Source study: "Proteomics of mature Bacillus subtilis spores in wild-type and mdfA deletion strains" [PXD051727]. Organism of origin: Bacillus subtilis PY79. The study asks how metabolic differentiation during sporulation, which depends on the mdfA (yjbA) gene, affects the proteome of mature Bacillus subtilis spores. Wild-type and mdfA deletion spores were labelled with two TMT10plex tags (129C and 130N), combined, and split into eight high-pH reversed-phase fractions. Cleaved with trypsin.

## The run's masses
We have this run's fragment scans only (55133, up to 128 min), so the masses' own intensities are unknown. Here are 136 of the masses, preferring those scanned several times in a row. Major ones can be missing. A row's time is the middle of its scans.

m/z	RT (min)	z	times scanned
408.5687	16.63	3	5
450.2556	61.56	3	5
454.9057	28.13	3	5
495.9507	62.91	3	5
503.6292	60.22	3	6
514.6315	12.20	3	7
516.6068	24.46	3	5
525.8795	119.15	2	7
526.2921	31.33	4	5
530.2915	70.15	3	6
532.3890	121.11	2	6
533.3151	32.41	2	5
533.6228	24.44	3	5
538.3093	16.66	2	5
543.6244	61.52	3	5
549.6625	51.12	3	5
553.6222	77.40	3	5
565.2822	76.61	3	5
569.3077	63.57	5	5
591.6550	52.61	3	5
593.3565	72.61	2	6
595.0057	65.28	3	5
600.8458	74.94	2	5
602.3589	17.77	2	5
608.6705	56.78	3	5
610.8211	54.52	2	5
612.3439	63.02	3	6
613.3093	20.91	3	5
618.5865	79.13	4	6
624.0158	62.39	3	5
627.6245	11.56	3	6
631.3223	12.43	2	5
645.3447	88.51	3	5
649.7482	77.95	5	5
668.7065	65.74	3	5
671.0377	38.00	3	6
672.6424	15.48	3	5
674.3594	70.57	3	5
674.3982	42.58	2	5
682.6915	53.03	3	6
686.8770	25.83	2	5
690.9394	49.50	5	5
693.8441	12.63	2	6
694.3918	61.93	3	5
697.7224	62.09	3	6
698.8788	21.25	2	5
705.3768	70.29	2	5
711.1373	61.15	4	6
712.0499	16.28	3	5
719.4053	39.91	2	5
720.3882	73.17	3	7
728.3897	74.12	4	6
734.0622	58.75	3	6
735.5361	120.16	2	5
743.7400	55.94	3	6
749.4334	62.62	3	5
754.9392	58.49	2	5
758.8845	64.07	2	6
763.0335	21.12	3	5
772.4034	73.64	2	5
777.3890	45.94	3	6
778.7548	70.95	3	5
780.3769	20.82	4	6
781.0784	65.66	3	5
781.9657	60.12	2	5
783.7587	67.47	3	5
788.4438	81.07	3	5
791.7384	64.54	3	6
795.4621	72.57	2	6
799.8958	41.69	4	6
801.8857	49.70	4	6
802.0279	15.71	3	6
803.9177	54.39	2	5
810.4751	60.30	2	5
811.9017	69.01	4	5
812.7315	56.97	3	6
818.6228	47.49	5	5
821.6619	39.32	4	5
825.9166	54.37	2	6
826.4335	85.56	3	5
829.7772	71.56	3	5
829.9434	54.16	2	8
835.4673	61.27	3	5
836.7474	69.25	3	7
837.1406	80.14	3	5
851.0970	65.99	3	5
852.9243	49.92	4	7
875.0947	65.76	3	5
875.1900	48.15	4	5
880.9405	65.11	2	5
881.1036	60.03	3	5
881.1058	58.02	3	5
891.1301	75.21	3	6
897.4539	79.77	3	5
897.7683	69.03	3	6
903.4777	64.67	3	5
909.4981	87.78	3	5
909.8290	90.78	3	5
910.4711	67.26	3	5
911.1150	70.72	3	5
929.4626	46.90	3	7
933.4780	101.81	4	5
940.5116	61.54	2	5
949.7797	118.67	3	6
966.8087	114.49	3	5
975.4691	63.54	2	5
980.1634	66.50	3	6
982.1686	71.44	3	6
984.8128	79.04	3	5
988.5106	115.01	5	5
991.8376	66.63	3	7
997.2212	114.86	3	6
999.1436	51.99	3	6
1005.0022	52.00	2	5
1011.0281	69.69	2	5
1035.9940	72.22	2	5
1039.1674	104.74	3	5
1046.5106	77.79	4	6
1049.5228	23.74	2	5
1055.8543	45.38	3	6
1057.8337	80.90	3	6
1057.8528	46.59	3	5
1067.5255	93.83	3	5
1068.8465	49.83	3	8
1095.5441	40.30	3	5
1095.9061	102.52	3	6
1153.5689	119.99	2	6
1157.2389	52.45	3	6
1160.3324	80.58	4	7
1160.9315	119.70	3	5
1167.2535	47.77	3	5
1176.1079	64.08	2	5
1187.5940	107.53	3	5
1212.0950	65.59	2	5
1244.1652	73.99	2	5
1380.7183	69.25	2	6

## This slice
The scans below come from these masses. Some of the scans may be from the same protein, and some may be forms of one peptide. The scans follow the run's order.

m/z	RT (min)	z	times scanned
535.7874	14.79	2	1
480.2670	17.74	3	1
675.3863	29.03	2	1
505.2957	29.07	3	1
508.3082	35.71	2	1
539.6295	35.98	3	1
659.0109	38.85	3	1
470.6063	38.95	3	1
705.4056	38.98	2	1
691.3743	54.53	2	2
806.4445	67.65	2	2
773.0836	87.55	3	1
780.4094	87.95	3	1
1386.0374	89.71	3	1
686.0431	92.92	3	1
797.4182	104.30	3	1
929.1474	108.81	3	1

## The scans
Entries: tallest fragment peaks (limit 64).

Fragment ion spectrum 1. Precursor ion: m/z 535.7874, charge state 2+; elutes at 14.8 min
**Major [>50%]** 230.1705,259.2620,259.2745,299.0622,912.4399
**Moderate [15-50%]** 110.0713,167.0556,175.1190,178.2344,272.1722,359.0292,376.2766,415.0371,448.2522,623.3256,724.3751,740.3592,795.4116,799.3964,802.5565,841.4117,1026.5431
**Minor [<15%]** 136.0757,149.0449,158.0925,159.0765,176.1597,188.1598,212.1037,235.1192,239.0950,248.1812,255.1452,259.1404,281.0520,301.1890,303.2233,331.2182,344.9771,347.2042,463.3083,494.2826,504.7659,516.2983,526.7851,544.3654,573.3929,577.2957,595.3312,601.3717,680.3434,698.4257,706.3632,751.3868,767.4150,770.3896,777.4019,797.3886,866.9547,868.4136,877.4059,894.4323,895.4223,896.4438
Candidates: {"[TMT6plex]-TYETATR": "near certain"}
Protein: Protein AroA(G) (aroA, P39912)
Fragment annotation: 175.1190: y1 | 347.2042: y3 | 448.2522: y4 | 577.2957: y5 | 740.3592: y6 | 331.2182: b1 | 494.2826: b2 | 623.3256: b3 | 724.3751: b4 | 795.4116: b5 | 158.0925: y1-NH3 | 259.1404: y2-NH3 | 706.3632: b4-H2O | 777.4019: b5-H2O | 303.2233: a1 | 595.3312: a3 | 767.4150: a5 | 526.7851: p-H2O++ | 136.0757: imm. Y | 230.1705: tag ion

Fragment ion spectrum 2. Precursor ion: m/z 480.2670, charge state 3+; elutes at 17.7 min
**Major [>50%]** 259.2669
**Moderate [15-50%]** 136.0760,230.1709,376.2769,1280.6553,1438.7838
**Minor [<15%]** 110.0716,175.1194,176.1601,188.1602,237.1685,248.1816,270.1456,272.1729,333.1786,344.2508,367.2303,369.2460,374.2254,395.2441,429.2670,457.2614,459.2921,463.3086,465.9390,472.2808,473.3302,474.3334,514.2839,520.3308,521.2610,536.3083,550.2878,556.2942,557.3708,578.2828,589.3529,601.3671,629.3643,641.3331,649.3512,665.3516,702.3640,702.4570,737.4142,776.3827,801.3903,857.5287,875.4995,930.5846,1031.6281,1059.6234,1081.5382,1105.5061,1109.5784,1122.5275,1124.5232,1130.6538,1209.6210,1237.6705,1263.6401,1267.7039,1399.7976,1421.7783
Candidates: {"[TMT6plex]-RPYQEC[Carbamidomethyl]K[TMT6plex]": "very likely"}
Protein: Uncharacterized protein YvbI (yvbI, O32246)
Fragment annotation: 376.2769: y1 | 536.3083: y2 | 665.3516: y3 | 333.1786: y3++ | 776.3827: y4-NH3 | 629.3643: b3-NH3 | 1438.7838: p | 136.0760: imm. Y | 230.1709: tag ion

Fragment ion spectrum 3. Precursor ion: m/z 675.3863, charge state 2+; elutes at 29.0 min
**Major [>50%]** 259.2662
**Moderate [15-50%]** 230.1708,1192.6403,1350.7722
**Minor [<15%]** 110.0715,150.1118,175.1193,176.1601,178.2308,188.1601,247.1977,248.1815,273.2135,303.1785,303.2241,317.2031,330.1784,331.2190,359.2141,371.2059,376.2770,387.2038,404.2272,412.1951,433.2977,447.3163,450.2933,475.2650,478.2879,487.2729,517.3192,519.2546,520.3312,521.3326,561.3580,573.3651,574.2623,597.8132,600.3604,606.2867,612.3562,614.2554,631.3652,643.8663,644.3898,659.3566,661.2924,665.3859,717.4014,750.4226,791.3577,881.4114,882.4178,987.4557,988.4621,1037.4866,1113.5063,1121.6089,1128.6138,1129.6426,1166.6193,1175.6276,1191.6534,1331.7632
Candidates: {"[TMT6plex]-EQLTESGK[TMT6plex]": "very likely"}
Protein: RNA polymerase sigma factor SigA (sigA, P06224)
Fragment annotation: 376.2770: y1 | 433.2977: y2 | 520.3312: y3 | 750.4226: y5 | 359.2141: b1 | 487.2729: b2 | 600.3604: b3 | 631.3652: y4-H2O | 331.2190: a1 | 230.1708: tag ion

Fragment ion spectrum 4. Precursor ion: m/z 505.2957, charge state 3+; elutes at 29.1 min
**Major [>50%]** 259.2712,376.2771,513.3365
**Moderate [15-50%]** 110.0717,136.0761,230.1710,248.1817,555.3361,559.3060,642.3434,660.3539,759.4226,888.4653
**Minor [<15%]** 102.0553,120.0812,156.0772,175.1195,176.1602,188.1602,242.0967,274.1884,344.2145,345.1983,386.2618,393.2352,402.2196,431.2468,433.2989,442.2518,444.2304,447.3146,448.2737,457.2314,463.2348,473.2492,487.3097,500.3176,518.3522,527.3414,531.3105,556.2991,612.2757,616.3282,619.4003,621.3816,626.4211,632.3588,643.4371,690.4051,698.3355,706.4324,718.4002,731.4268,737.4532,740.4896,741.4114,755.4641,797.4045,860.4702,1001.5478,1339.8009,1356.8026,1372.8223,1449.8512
Candidates: {"[TMT6plex]-NSQTVEIHK[TMT6plex]": "near certain"}
Protein: N-acetylmuramic acid 6-phosphate etherase (murQ, Q45582)
Fragment annotation: 376.2771: y1 | 513.3365: y2 | 626.4211: y3 | 755.4641: y4 | 344.2145: b1 | 431.2468: b2 | 559.3060: b3 | 660.3539: b4 | 759.4226: b5 | 888.4653: b6 | 1001.5478: b7 | 737.4532: y4-H2O | 642.3434: b4-H2O | 741.4114: b5-H2O | 531.3105: a3 | 632.3588: a4 | 731.4268: a5 | 860.4702: a6 | 102.0553: imm. E | 110.0717: imm. H | 230.1710: tag ion

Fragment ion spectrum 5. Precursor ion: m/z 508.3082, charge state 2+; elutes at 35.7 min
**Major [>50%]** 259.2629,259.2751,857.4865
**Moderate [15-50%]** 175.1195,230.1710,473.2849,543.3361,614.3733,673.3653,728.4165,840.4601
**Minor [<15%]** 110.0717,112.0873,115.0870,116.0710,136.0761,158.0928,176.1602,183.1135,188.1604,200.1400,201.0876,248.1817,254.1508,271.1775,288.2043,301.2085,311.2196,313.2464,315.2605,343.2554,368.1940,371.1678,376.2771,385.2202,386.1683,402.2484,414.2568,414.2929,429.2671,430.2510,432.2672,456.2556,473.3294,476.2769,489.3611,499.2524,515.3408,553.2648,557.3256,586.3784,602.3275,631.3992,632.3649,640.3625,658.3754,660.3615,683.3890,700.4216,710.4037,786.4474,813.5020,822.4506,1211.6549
Candidates: {"[TMT6plex]-LAEANLR": "near certain"}
Protein: RNA polymerase sigma factor SigA (sigA, P06224)
Fragment annotation: 175.1195: y1 | 288.2043: y2 | 402.2484: y3 | 473.2849: y4 | 602.3275: y5 | 673.3653: y6 | 343.2554: b1 | 414.2929: b2 | 543.3361: b3 | 614.3733: b4 | 728.4165: b5 | 158.0928: y1-NH3 | 271.1775: y2-NH3 | 385.2202: y3-NH3 | 456.2556: y4-NH3 | 710.4037: b5-H2O | 315.2605: a1 | 515.3408: a3 | 586.3784: a4 | 700.4216: a5 | 386.1683: AEAN internal | 112.0873: imm. R-NH3 | 230.1710: tag ion

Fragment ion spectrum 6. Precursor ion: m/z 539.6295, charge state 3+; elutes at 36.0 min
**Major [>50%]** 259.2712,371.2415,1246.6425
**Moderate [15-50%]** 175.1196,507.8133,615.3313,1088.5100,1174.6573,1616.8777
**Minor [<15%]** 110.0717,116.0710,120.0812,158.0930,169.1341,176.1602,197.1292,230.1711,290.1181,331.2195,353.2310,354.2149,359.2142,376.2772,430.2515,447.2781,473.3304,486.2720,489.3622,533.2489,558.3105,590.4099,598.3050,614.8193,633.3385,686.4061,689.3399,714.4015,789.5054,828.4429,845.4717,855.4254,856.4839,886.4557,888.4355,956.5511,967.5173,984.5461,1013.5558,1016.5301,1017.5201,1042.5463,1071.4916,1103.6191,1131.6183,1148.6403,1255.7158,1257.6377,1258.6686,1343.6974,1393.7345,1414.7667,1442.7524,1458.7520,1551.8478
Candidates: {"[TMT6plex]-EAQGVNRFDPVR": "near certain"}
Protein: Protein AroA(G) (aroA, P39912)
Fragment annotation: 175.1196: y1 | 371.2415: y3 | 486.2720: y4 | 633.3385: y5 | 1258.6686: y11 | 359.2142: b1 | 430.2515: b2 | 558.3105: b3 | 615.3313: b4 | 714.4015: b5 | 828.4429: b6 | 984.5461: b7 | 1131.6183: b8 | 1246.6425: b9 | 1343.6974: b10 | 1442.7524: b11 | 158.0930: y1-NH3 | 353.2310: y3-H2O | 354.2149: y3-NH3 | 886.4557: y7-NH3 | 1042.5463: y9-NH3 | 598.3050: b4-NH3 | 967.5173: b7-NH3 | 614.8193: b9-H2O++ | 331.2195: a1 | 686.4061: a5 | 956.5511: a7 | 1103.6191: a8 | 1414.7667: a11 | 1616.8777: p | 169.1341: PV-CO internal | 197.1292: PV internal | 533.2489: NRFD internal | 120.0812: imm. F | 230.1711: tag ion

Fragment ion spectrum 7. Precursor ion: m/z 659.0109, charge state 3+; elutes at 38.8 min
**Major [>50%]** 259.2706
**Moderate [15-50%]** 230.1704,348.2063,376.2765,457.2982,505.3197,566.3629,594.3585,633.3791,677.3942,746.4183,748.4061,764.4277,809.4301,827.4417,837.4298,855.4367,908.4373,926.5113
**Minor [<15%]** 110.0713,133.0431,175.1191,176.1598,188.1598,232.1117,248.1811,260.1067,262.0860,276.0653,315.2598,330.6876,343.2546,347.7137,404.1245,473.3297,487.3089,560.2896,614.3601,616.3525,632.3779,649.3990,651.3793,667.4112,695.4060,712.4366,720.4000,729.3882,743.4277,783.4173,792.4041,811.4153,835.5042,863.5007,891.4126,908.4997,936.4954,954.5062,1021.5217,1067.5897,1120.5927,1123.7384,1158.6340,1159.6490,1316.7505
Candidates: {"[TMT6plex]-LNHTC[Carbamidomethyl]VIC[Carbamidomethyl]DQEK[TMT6plex]": "near certain"}
Protein: Anti-sigma-G factor Gin (csfB, P37534)
Fragment annotation: 376.2765: y1 | 505.3197: y2 | 633.3791: y3 | 748.4061: y4 | 908.4373: y5 | 1021.5217: y6 | 1120.5927: y7 | 343.2546: b1 | 457.2982: b2 | 594.3585: b3 | 695.4060: b4 | 348.2063: b4++ | 855.4367: b5 | 954.5062: b6 | 1067.5897: b7 | 487.3089: y2-H2O | 616.3525: y3-NH3 | 891.4126: y5-NH3 | 677.3942: b4-H2O | 837.4298: b5-H2O | 936.4954: b6-H2O | 315.2598: a1 | 566.3629: a3 | 667.4112: a4 | 827.4417: a5 | 926.5113: a6 | 232.1117: C[Carbamidomethyl]V-CO internal | 260.1067: C[Carbamidomethyl]V internal | 262.0860: TC[Carbamidomethyl] internal | 276.0653: C[Carbamidomethyl]D internal | 404.1245: C[Carbamidomethyl]DQ internal | 110.0713: imm. H | 133.0431: imm. C(cam) | 230.1704: tag ion

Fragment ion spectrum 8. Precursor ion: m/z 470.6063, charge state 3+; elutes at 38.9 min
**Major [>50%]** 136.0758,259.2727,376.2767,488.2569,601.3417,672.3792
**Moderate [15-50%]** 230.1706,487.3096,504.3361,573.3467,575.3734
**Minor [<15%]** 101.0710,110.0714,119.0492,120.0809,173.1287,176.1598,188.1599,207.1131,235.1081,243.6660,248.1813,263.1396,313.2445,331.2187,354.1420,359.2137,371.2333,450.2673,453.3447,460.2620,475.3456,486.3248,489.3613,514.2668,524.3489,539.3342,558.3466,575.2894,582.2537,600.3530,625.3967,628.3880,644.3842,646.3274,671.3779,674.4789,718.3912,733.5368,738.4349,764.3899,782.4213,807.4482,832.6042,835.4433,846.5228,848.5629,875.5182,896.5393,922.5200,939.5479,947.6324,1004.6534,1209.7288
Candidates: {"[TMT6plex]-EEIAYAQK[TMT6plex]": "near certain"}
Protein: RNA polymerase sigma factor SigA (sigA, P06224)
Fragment annotation: 376.2767: y1 | 504.3361: y2 | 575.3734: y3 | 738.4349: y4 | 359.2137: b1 | 488.2569: b2 | 601.3417: b3 | 672.3792: b4 | 835.4433: b5 | 486.3248: y2-H2O | 487.3096: y2-NH3 | 558.3466: y3-NH3 | 331.2187: a1 | 460.2620: a2 | 573.3467: a3 | 644.3842: a4 | 807.4482: a5 | 207.1131: AY-CO internal | 235.1081: AY internal | 101.0710: imm. Q | 136.0758: imm. Y | 230.1706: tag ion

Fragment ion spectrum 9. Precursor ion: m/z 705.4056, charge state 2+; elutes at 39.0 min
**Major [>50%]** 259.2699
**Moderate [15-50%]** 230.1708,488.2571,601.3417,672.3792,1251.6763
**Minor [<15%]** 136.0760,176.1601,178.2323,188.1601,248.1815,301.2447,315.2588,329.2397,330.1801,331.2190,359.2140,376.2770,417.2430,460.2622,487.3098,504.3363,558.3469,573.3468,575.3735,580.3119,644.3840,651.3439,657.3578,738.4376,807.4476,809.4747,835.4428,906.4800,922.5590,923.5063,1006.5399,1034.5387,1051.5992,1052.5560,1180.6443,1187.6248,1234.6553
The same neutral mass as scan 8, in a different charge state and at about the same time. Shared peaks include scan 8's b2, b3, b4, b5, y1, y2, y3 and y4.
Candidates: {"[TMT6plex]-EEIAYAQK[TMT6plex]": "near certain"}
Protein: RNA polymerase sigma factor SigA (sigA, P06224)
Fragment annotation: 376.2770: y1 | 504.3363: y2 | 575.3735: y3 | 738.4376: y4 | 809.4747: y5 | 922.5590: y6 | 1051.5992: y7 | 359.2140: b1 | 488.2571: b2 | 601.3417: b3 | 672.3792: b4 | 835.4428: b5 | 906.4800: b6 | 1034.5387: b7 | 487.3098: y2-NH3 | 558.3469: y3-NH3 | 331.2190: a1 | 460.2622: a2 | 573.3468: a3 | 644.3840: a4 | 807.4476: a5 | 1006.5399: a7 | 136.0760: imm. Y | 230.1708: tag ion

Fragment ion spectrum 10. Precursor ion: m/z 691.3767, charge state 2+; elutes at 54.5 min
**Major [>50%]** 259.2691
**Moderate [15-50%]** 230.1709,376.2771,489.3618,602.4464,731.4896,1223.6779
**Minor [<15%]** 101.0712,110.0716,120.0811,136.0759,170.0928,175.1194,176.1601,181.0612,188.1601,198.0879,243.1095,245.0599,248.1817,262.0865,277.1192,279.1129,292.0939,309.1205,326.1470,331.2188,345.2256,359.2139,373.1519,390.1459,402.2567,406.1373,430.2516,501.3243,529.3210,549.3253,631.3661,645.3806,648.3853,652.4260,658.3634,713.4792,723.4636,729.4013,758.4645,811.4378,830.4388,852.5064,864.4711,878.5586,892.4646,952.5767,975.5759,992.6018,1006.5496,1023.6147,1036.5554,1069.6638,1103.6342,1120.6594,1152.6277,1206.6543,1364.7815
Candidates: {"NM[Oxidation]QNFELLK[TMT6plex]": "very likely"}
Protein: Protein AroA(G) (aroA, P39912)
Fragment annotation: 376.2771: y1 | 489.3618: y2 | 602.4464: y3 | 731.4896: y4 | 878.5586: y5 | 992.6018: y6 | 1120.6594: y7 | 262.0865: b2 | 390.1459: b3 | 713.4792: y4-H2O | 975.5759: y6-NH3 | 1103.6342: y7-NH3 | 198.0879: b2-CH4SO | 245.0599: b2-NH3 | 326.1470: b3-CH4SO | 101.0712: imm. Q | 120.0811: imm. F | 230.1709: tag ion

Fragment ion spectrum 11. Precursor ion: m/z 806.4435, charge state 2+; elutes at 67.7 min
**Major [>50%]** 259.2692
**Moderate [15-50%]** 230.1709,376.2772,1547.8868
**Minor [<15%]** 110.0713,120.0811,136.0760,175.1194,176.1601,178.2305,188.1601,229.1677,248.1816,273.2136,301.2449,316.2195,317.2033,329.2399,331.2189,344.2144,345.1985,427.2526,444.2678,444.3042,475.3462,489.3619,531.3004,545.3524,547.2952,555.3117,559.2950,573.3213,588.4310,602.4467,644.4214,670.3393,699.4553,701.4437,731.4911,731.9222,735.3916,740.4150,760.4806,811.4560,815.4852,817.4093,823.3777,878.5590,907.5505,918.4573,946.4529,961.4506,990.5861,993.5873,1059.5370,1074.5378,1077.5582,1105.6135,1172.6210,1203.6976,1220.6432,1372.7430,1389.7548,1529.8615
Against scan 10, this peptide measures about 230.13 Da heavier. Shared peaks include that scan's y1, y2, y3, y4 and y5.
Candidates: {"[TMT6plex]-NM[Oxidation]QN[Deamidated]FELLK[TMT6plex]": "likely", "[TMT6plex]-N[Deamidated]M[Oxidation]QNFELLK[TMT6plex]": "long shot"}
Same sequence; the site is what is uncertain.
Protein: Protein AroA(G) (aroA, P39912)
Fragment annotation for the first candidate: 376.2772: y1 | 489.3619: y2 | 602.4467: y3 | 731.4911: y4 | 878.5590: y5 | 993.5873: y6 | 344.2144: b1 | 427.2526: b2-CH4SO | 555.3117: b3-CH4SO | 670.3393: b4-CH4SO | 817.4093: b5-CH4SO | 946.4529: b6-CH4SO | 1059.5370: b7-CH4SO | 1172.6210: b8-CH4SO | 316.2195: a1 | 120.0811: imm. F | 230.1709: tag ion

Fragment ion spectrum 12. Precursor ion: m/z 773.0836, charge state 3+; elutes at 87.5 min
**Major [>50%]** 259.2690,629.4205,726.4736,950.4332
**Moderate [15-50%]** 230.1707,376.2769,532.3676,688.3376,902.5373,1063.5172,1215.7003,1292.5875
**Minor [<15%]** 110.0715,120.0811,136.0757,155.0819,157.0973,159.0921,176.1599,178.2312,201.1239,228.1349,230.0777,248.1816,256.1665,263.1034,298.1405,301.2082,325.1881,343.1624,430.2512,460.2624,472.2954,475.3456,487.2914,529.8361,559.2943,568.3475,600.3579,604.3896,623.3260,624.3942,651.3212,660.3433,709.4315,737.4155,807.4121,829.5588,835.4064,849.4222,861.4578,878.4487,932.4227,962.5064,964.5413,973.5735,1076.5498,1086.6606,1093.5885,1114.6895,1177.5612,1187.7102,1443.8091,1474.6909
Candidates: {"[TMT6plex]-AEEEFDLNDLSVPPGVK[TMT6plex]": "near certain"}
Protein: RNA polymerase sigma factor SigA (sigA, P06224)
Fragment annotation: 376.2769: y1 | 475.3456: y2 | 532.3676: y3 | 629.4205: y4 | 726.4736: y5 | 301.2082: b1 | 430.2512: b2 | 559.2943: b3 | 688.3376: b4 | 835.4064: b5 | 950.4332: b6 | 1063.5172: b7 | 1177.5612: b8 | 1292.5875: b9 | 932.4227: b6-H2O | 1474.6909: b11-H2O | 660.3433: a4 | 807.4121: a5 | 155.0819: PG internal | 157.0973: GV internal | 201.1239: LS internal | 228.1349: LN internal | 230.0777: ND internal | 263.1034: FD internal | 343.1624: DLN internal | 120.0811: imm. F | 230.1707: tag ion

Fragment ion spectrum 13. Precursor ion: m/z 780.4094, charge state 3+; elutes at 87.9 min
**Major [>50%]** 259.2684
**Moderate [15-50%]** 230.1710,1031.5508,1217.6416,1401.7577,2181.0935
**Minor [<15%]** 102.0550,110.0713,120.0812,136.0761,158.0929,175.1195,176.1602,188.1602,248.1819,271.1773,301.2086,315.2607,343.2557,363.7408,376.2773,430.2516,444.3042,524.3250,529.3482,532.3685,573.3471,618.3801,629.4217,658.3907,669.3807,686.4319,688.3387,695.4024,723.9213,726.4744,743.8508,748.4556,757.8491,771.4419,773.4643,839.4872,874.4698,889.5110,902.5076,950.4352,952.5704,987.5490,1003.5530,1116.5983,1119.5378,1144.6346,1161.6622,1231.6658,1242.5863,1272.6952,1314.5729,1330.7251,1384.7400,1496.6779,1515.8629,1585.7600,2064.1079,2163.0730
Candidates: {"[TMT6plex]-AEEEFDLNDLSVPPGVK[TMT6plex], carrying a sodium ion in place of a proton (+21.982 Da) at an undetermined site": "toss-up"}
Protein: RNA polymerase sigma factor SigA (sigA, P06224), if the peptide is right
Fragment annotation: 376.2773: y1 | 532.3685: y3 | 629.4217: y4 | 726.4744: y5 | 363.7408: y5++ | 695.4024: y11++ | 301.2086: b1 | 430.2516: b2 | 688.3387: b4 | 950.4352: b6 | 1314.5729: b9 | 1496.6779: b11-H2O | 102.0550: imm. E | 120.0812: imm. F | 230.1710: tag ion

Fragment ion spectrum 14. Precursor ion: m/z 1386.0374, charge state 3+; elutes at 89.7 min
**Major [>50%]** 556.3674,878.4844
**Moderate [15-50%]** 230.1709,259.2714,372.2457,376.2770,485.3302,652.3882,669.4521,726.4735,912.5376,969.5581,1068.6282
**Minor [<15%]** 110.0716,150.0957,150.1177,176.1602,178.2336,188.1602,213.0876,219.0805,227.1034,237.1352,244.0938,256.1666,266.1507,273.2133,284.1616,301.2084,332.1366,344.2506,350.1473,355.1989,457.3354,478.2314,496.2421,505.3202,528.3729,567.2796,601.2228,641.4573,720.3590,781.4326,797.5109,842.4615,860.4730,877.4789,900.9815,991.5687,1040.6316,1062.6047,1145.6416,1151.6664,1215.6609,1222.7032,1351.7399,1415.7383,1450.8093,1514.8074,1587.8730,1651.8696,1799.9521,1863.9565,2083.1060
Candidates: {"[TMT6plex]-AALAIGADGVM[Oxidation]AEVHPDPSVALSDSAQQM[Oxidation]AIPEFEK[TMT6plex]": "near certain"}
Protein: Protein AroA(G) (aroA, P39912)
Fragment annotation: 376.2770: y1 | 505.3202: y2 | 652.3882: y3 | 781.4326: y4 | 878.4844: y5 | 991.5687: y6 | 1062.6047: y7 | 301.2084: b1 | 372.2457: b2 | 485.3302: b3 | 556.3674: b4 | 669.4521: b5 | 726.4735: b6 | 797.5109: b7 | 912.5376: b8 | 969.5581: b9 | 1068.6282: b10 | 1215.6609: b11 | 1415.7383: b13 | 1514.8074: b14 | 1651.8696: b15 | 1863.9565: b17 | 860.4730: y5-H2O | 1145.6416: y8-CH4SO | 1151.6664: b11-CH4SO | 1222.7032: b12-CH4SO | 1351.7399: b13-CH4SO | 1450.8093: b14-CH4SO | 1587.8730: b15-CH4SO | 1799.9521: b17-CH4SO | 2083.1060: b20-CH4SO | 273.2133: a1 | 344.2506: a2 | 457.3354: a3 | 528.3729: a4 | 641.4573: a5 | 1040.6316: a10 | 213.0876: PD internal | 219.0805: M[Oxidation]A internal | 227.1034: PE internal | 237.1352: VH internal | 244.0938: GAD internal | 256.1666: ALA internal | 266.1507: PSV-H2O internal | 284.1616: PSV internal | 350.1473: HPD internal | 355.1989: PSVA internal | 496.2421: PDPSV internal | 567.2796: PDPSVA internal | 110.0716: imm. H | 230.1709: tag ion

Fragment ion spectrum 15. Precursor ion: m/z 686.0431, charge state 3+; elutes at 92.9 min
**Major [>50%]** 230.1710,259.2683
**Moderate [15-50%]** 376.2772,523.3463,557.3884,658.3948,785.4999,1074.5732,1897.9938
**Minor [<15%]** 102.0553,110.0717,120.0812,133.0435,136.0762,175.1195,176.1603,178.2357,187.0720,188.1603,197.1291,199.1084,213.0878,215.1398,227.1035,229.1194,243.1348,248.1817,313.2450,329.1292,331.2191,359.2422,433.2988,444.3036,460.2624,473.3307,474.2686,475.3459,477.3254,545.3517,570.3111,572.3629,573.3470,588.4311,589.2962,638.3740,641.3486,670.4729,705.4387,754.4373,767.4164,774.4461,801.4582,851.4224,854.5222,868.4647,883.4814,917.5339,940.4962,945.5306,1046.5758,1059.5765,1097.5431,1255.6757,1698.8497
Candidates: {"[TMT6plex]-TIILDC[Carbamidomethyl]ELTEDFK[TMT6plex] as its M+1 isotope": "near certain"}
Protein: Uncharacterized protein YdeI (ydeI, P96666)
Fragment annotation: 376.2772: y1 | 523.3463: y2 | 638.3740: y3 | 767.4164: y4 | 868.4647: y5 | 331.2191: b1 | 444.3036: b2 | 557.3884: b3 | 670.4729: b4 | 785.4999: b5 | 945.5306: b6 | 1074.5732: b7 | 917.5339: a6 | 1046.5758: a7 | 102.0553: imm. E | 120.0812: imm. F | 133.0435: imm. C(cam) | 230.1710: tag ion

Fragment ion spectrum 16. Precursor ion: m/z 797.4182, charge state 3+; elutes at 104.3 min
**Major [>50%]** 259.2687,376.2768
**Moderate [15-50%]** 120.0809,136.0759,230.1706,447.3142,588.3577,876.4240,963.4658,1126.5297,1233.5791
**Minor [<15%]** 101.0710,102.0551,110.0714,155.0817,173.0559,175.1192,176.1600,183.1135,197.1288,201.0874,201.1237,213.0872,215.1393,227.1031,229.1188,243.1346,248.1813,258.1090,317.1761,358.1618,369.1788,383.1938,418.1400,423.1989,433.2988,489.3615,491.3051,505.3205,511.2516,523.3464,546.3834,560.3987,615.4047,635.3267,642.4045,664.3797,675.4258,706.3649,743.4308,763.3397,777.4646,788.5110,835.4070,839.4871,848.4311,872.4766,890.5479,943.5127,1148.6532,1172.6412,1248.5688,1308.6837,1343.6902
Candidates: {"[TMT6plex]-FEEAEQYYLEAIDIAK[TMT6plex]": "very likely"}
Protein: Regulatory protein RapK (rapK, O34930)
Fragment annotation: 376.2768: y1 | 447.3142: y2 | 560.3987: y3 | 675.4258: y4 | 788.5110: y5 | 635.3267: b3 | 706.3649: b4 | 835.4070: b5 | 963.4658: b6 | 1126.5297: b7 | 101.0710: imm. Q | 102.0551: imm. E | 120.0809: imm. F | 136.0759: imm. Y | 230.1706: tag ion

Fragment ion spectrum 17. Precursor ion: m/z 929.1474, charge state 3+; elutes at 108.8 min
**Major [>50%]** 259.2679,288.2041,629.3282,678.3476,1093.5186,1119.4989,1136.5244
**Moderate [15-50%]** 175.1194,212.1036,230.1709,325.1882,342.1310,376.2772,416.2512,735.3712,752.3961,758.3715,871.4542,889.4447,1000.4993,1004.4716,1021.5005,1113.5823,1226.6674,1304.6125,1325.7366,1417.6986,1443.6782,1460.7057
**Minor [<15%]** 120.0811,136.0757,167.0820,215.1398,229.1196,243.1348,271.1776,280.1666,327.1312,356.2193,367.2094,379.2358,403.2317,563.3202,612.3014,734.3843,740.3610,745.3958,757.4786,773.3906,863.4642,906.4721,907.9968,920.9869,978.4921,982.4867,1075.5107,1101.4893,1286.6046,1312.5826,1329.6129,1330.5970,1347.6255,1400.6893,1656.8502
Candidates: no peptide assigned

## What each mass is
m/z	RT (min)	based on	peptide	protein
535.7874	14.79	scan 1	[TMT6plex]-TYETATR	aroA
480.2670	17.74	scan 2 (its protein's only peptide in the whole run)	[TMT6plex]-RPYQEC[Carbamidomethyl]K[TMT6plex]	yvbI (rests on one peptide)
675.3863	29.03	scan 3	[TMT6plex]-EQLTESGK[TMT6plex]	sigA
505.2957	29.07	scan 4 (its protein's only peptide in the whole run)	[TMT6plex]-NSQTVEIHK[TMT6plex]	murQ (rests on one peptide)
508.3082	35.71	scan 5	[TMT6plex]-LAEANLR	sigA
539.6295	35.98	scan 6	[TMT6plex]-EAQGVNRFDPVR	aroA
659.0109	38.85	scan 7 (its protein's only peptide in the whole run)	[TMT6plex]-LNHTC[Carbamidomethyl]VIC[Carbamidomethyl]DQEK[TMT6plex]	csfB (rests on one peptide)
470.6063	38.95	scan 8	[TMT6plex]-EEIAYAQK[TMT6plex]	sigA
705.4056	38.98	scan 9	[TMT6plex]-EEIAYAQK[TMT6plex]	sigA
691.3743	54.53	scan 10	NM[Oxidation]QNFELLK[TMT6plex]	aroA
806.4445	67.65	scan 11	[TMT6plex]-NM[Oxidation]QN[Deamidated]FELLK[TMT6plex] (site uncertain)	aroA
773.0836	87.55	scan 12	[TMT6plex]-AEEEFDLNDLSVPPGVK[TMT6plex]	sigA
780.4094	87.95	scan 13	[TMT6plex]-AEEEFDLNDLSVPPGVK[TMT6plex] with a sodium ion in place of a proton (+21.982 Da) (unlocalised) (only a guess)	sigA, if the peptide is right
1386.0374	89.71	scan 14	[TMT6plex]-AALAIGADGVM[Oxidation]AEVHPDPSVALSDSAQQM[Oxidation]AIPEFEK[TMT6plex]	aroA
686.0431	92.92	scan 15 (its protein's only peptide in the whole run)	[TMT6plex]-TIILDC[Carbamidomethyl]ELTEDFK[TMT6plex] as its M+1 isotope	ydeI (rests on one peptide)
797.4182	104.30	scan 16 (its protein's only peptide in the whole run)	[TMT6plex]-FEEAEQYYLEAIDIAK[TMT6plex]	rapK (rests on one peptide)
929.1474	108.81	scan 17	unknown	-

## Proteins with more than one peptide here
- Scans 1, 6, 10, 11 and 14: 4 peptides of Protein AroA(G) (aroA, P39912). These scans cover residues 39-50, 211-219, 265-271 and 310-345 of its 358 residues.
- Scans 3, 5, 8, 9 and 12: 4 peptides of RNA polymerase sigma factor SigA (sigA, P06224). These scans cover residues 18-25, 81-97, 119-126 and 138-144 of its 371 residues. Scan 13 may belong here too.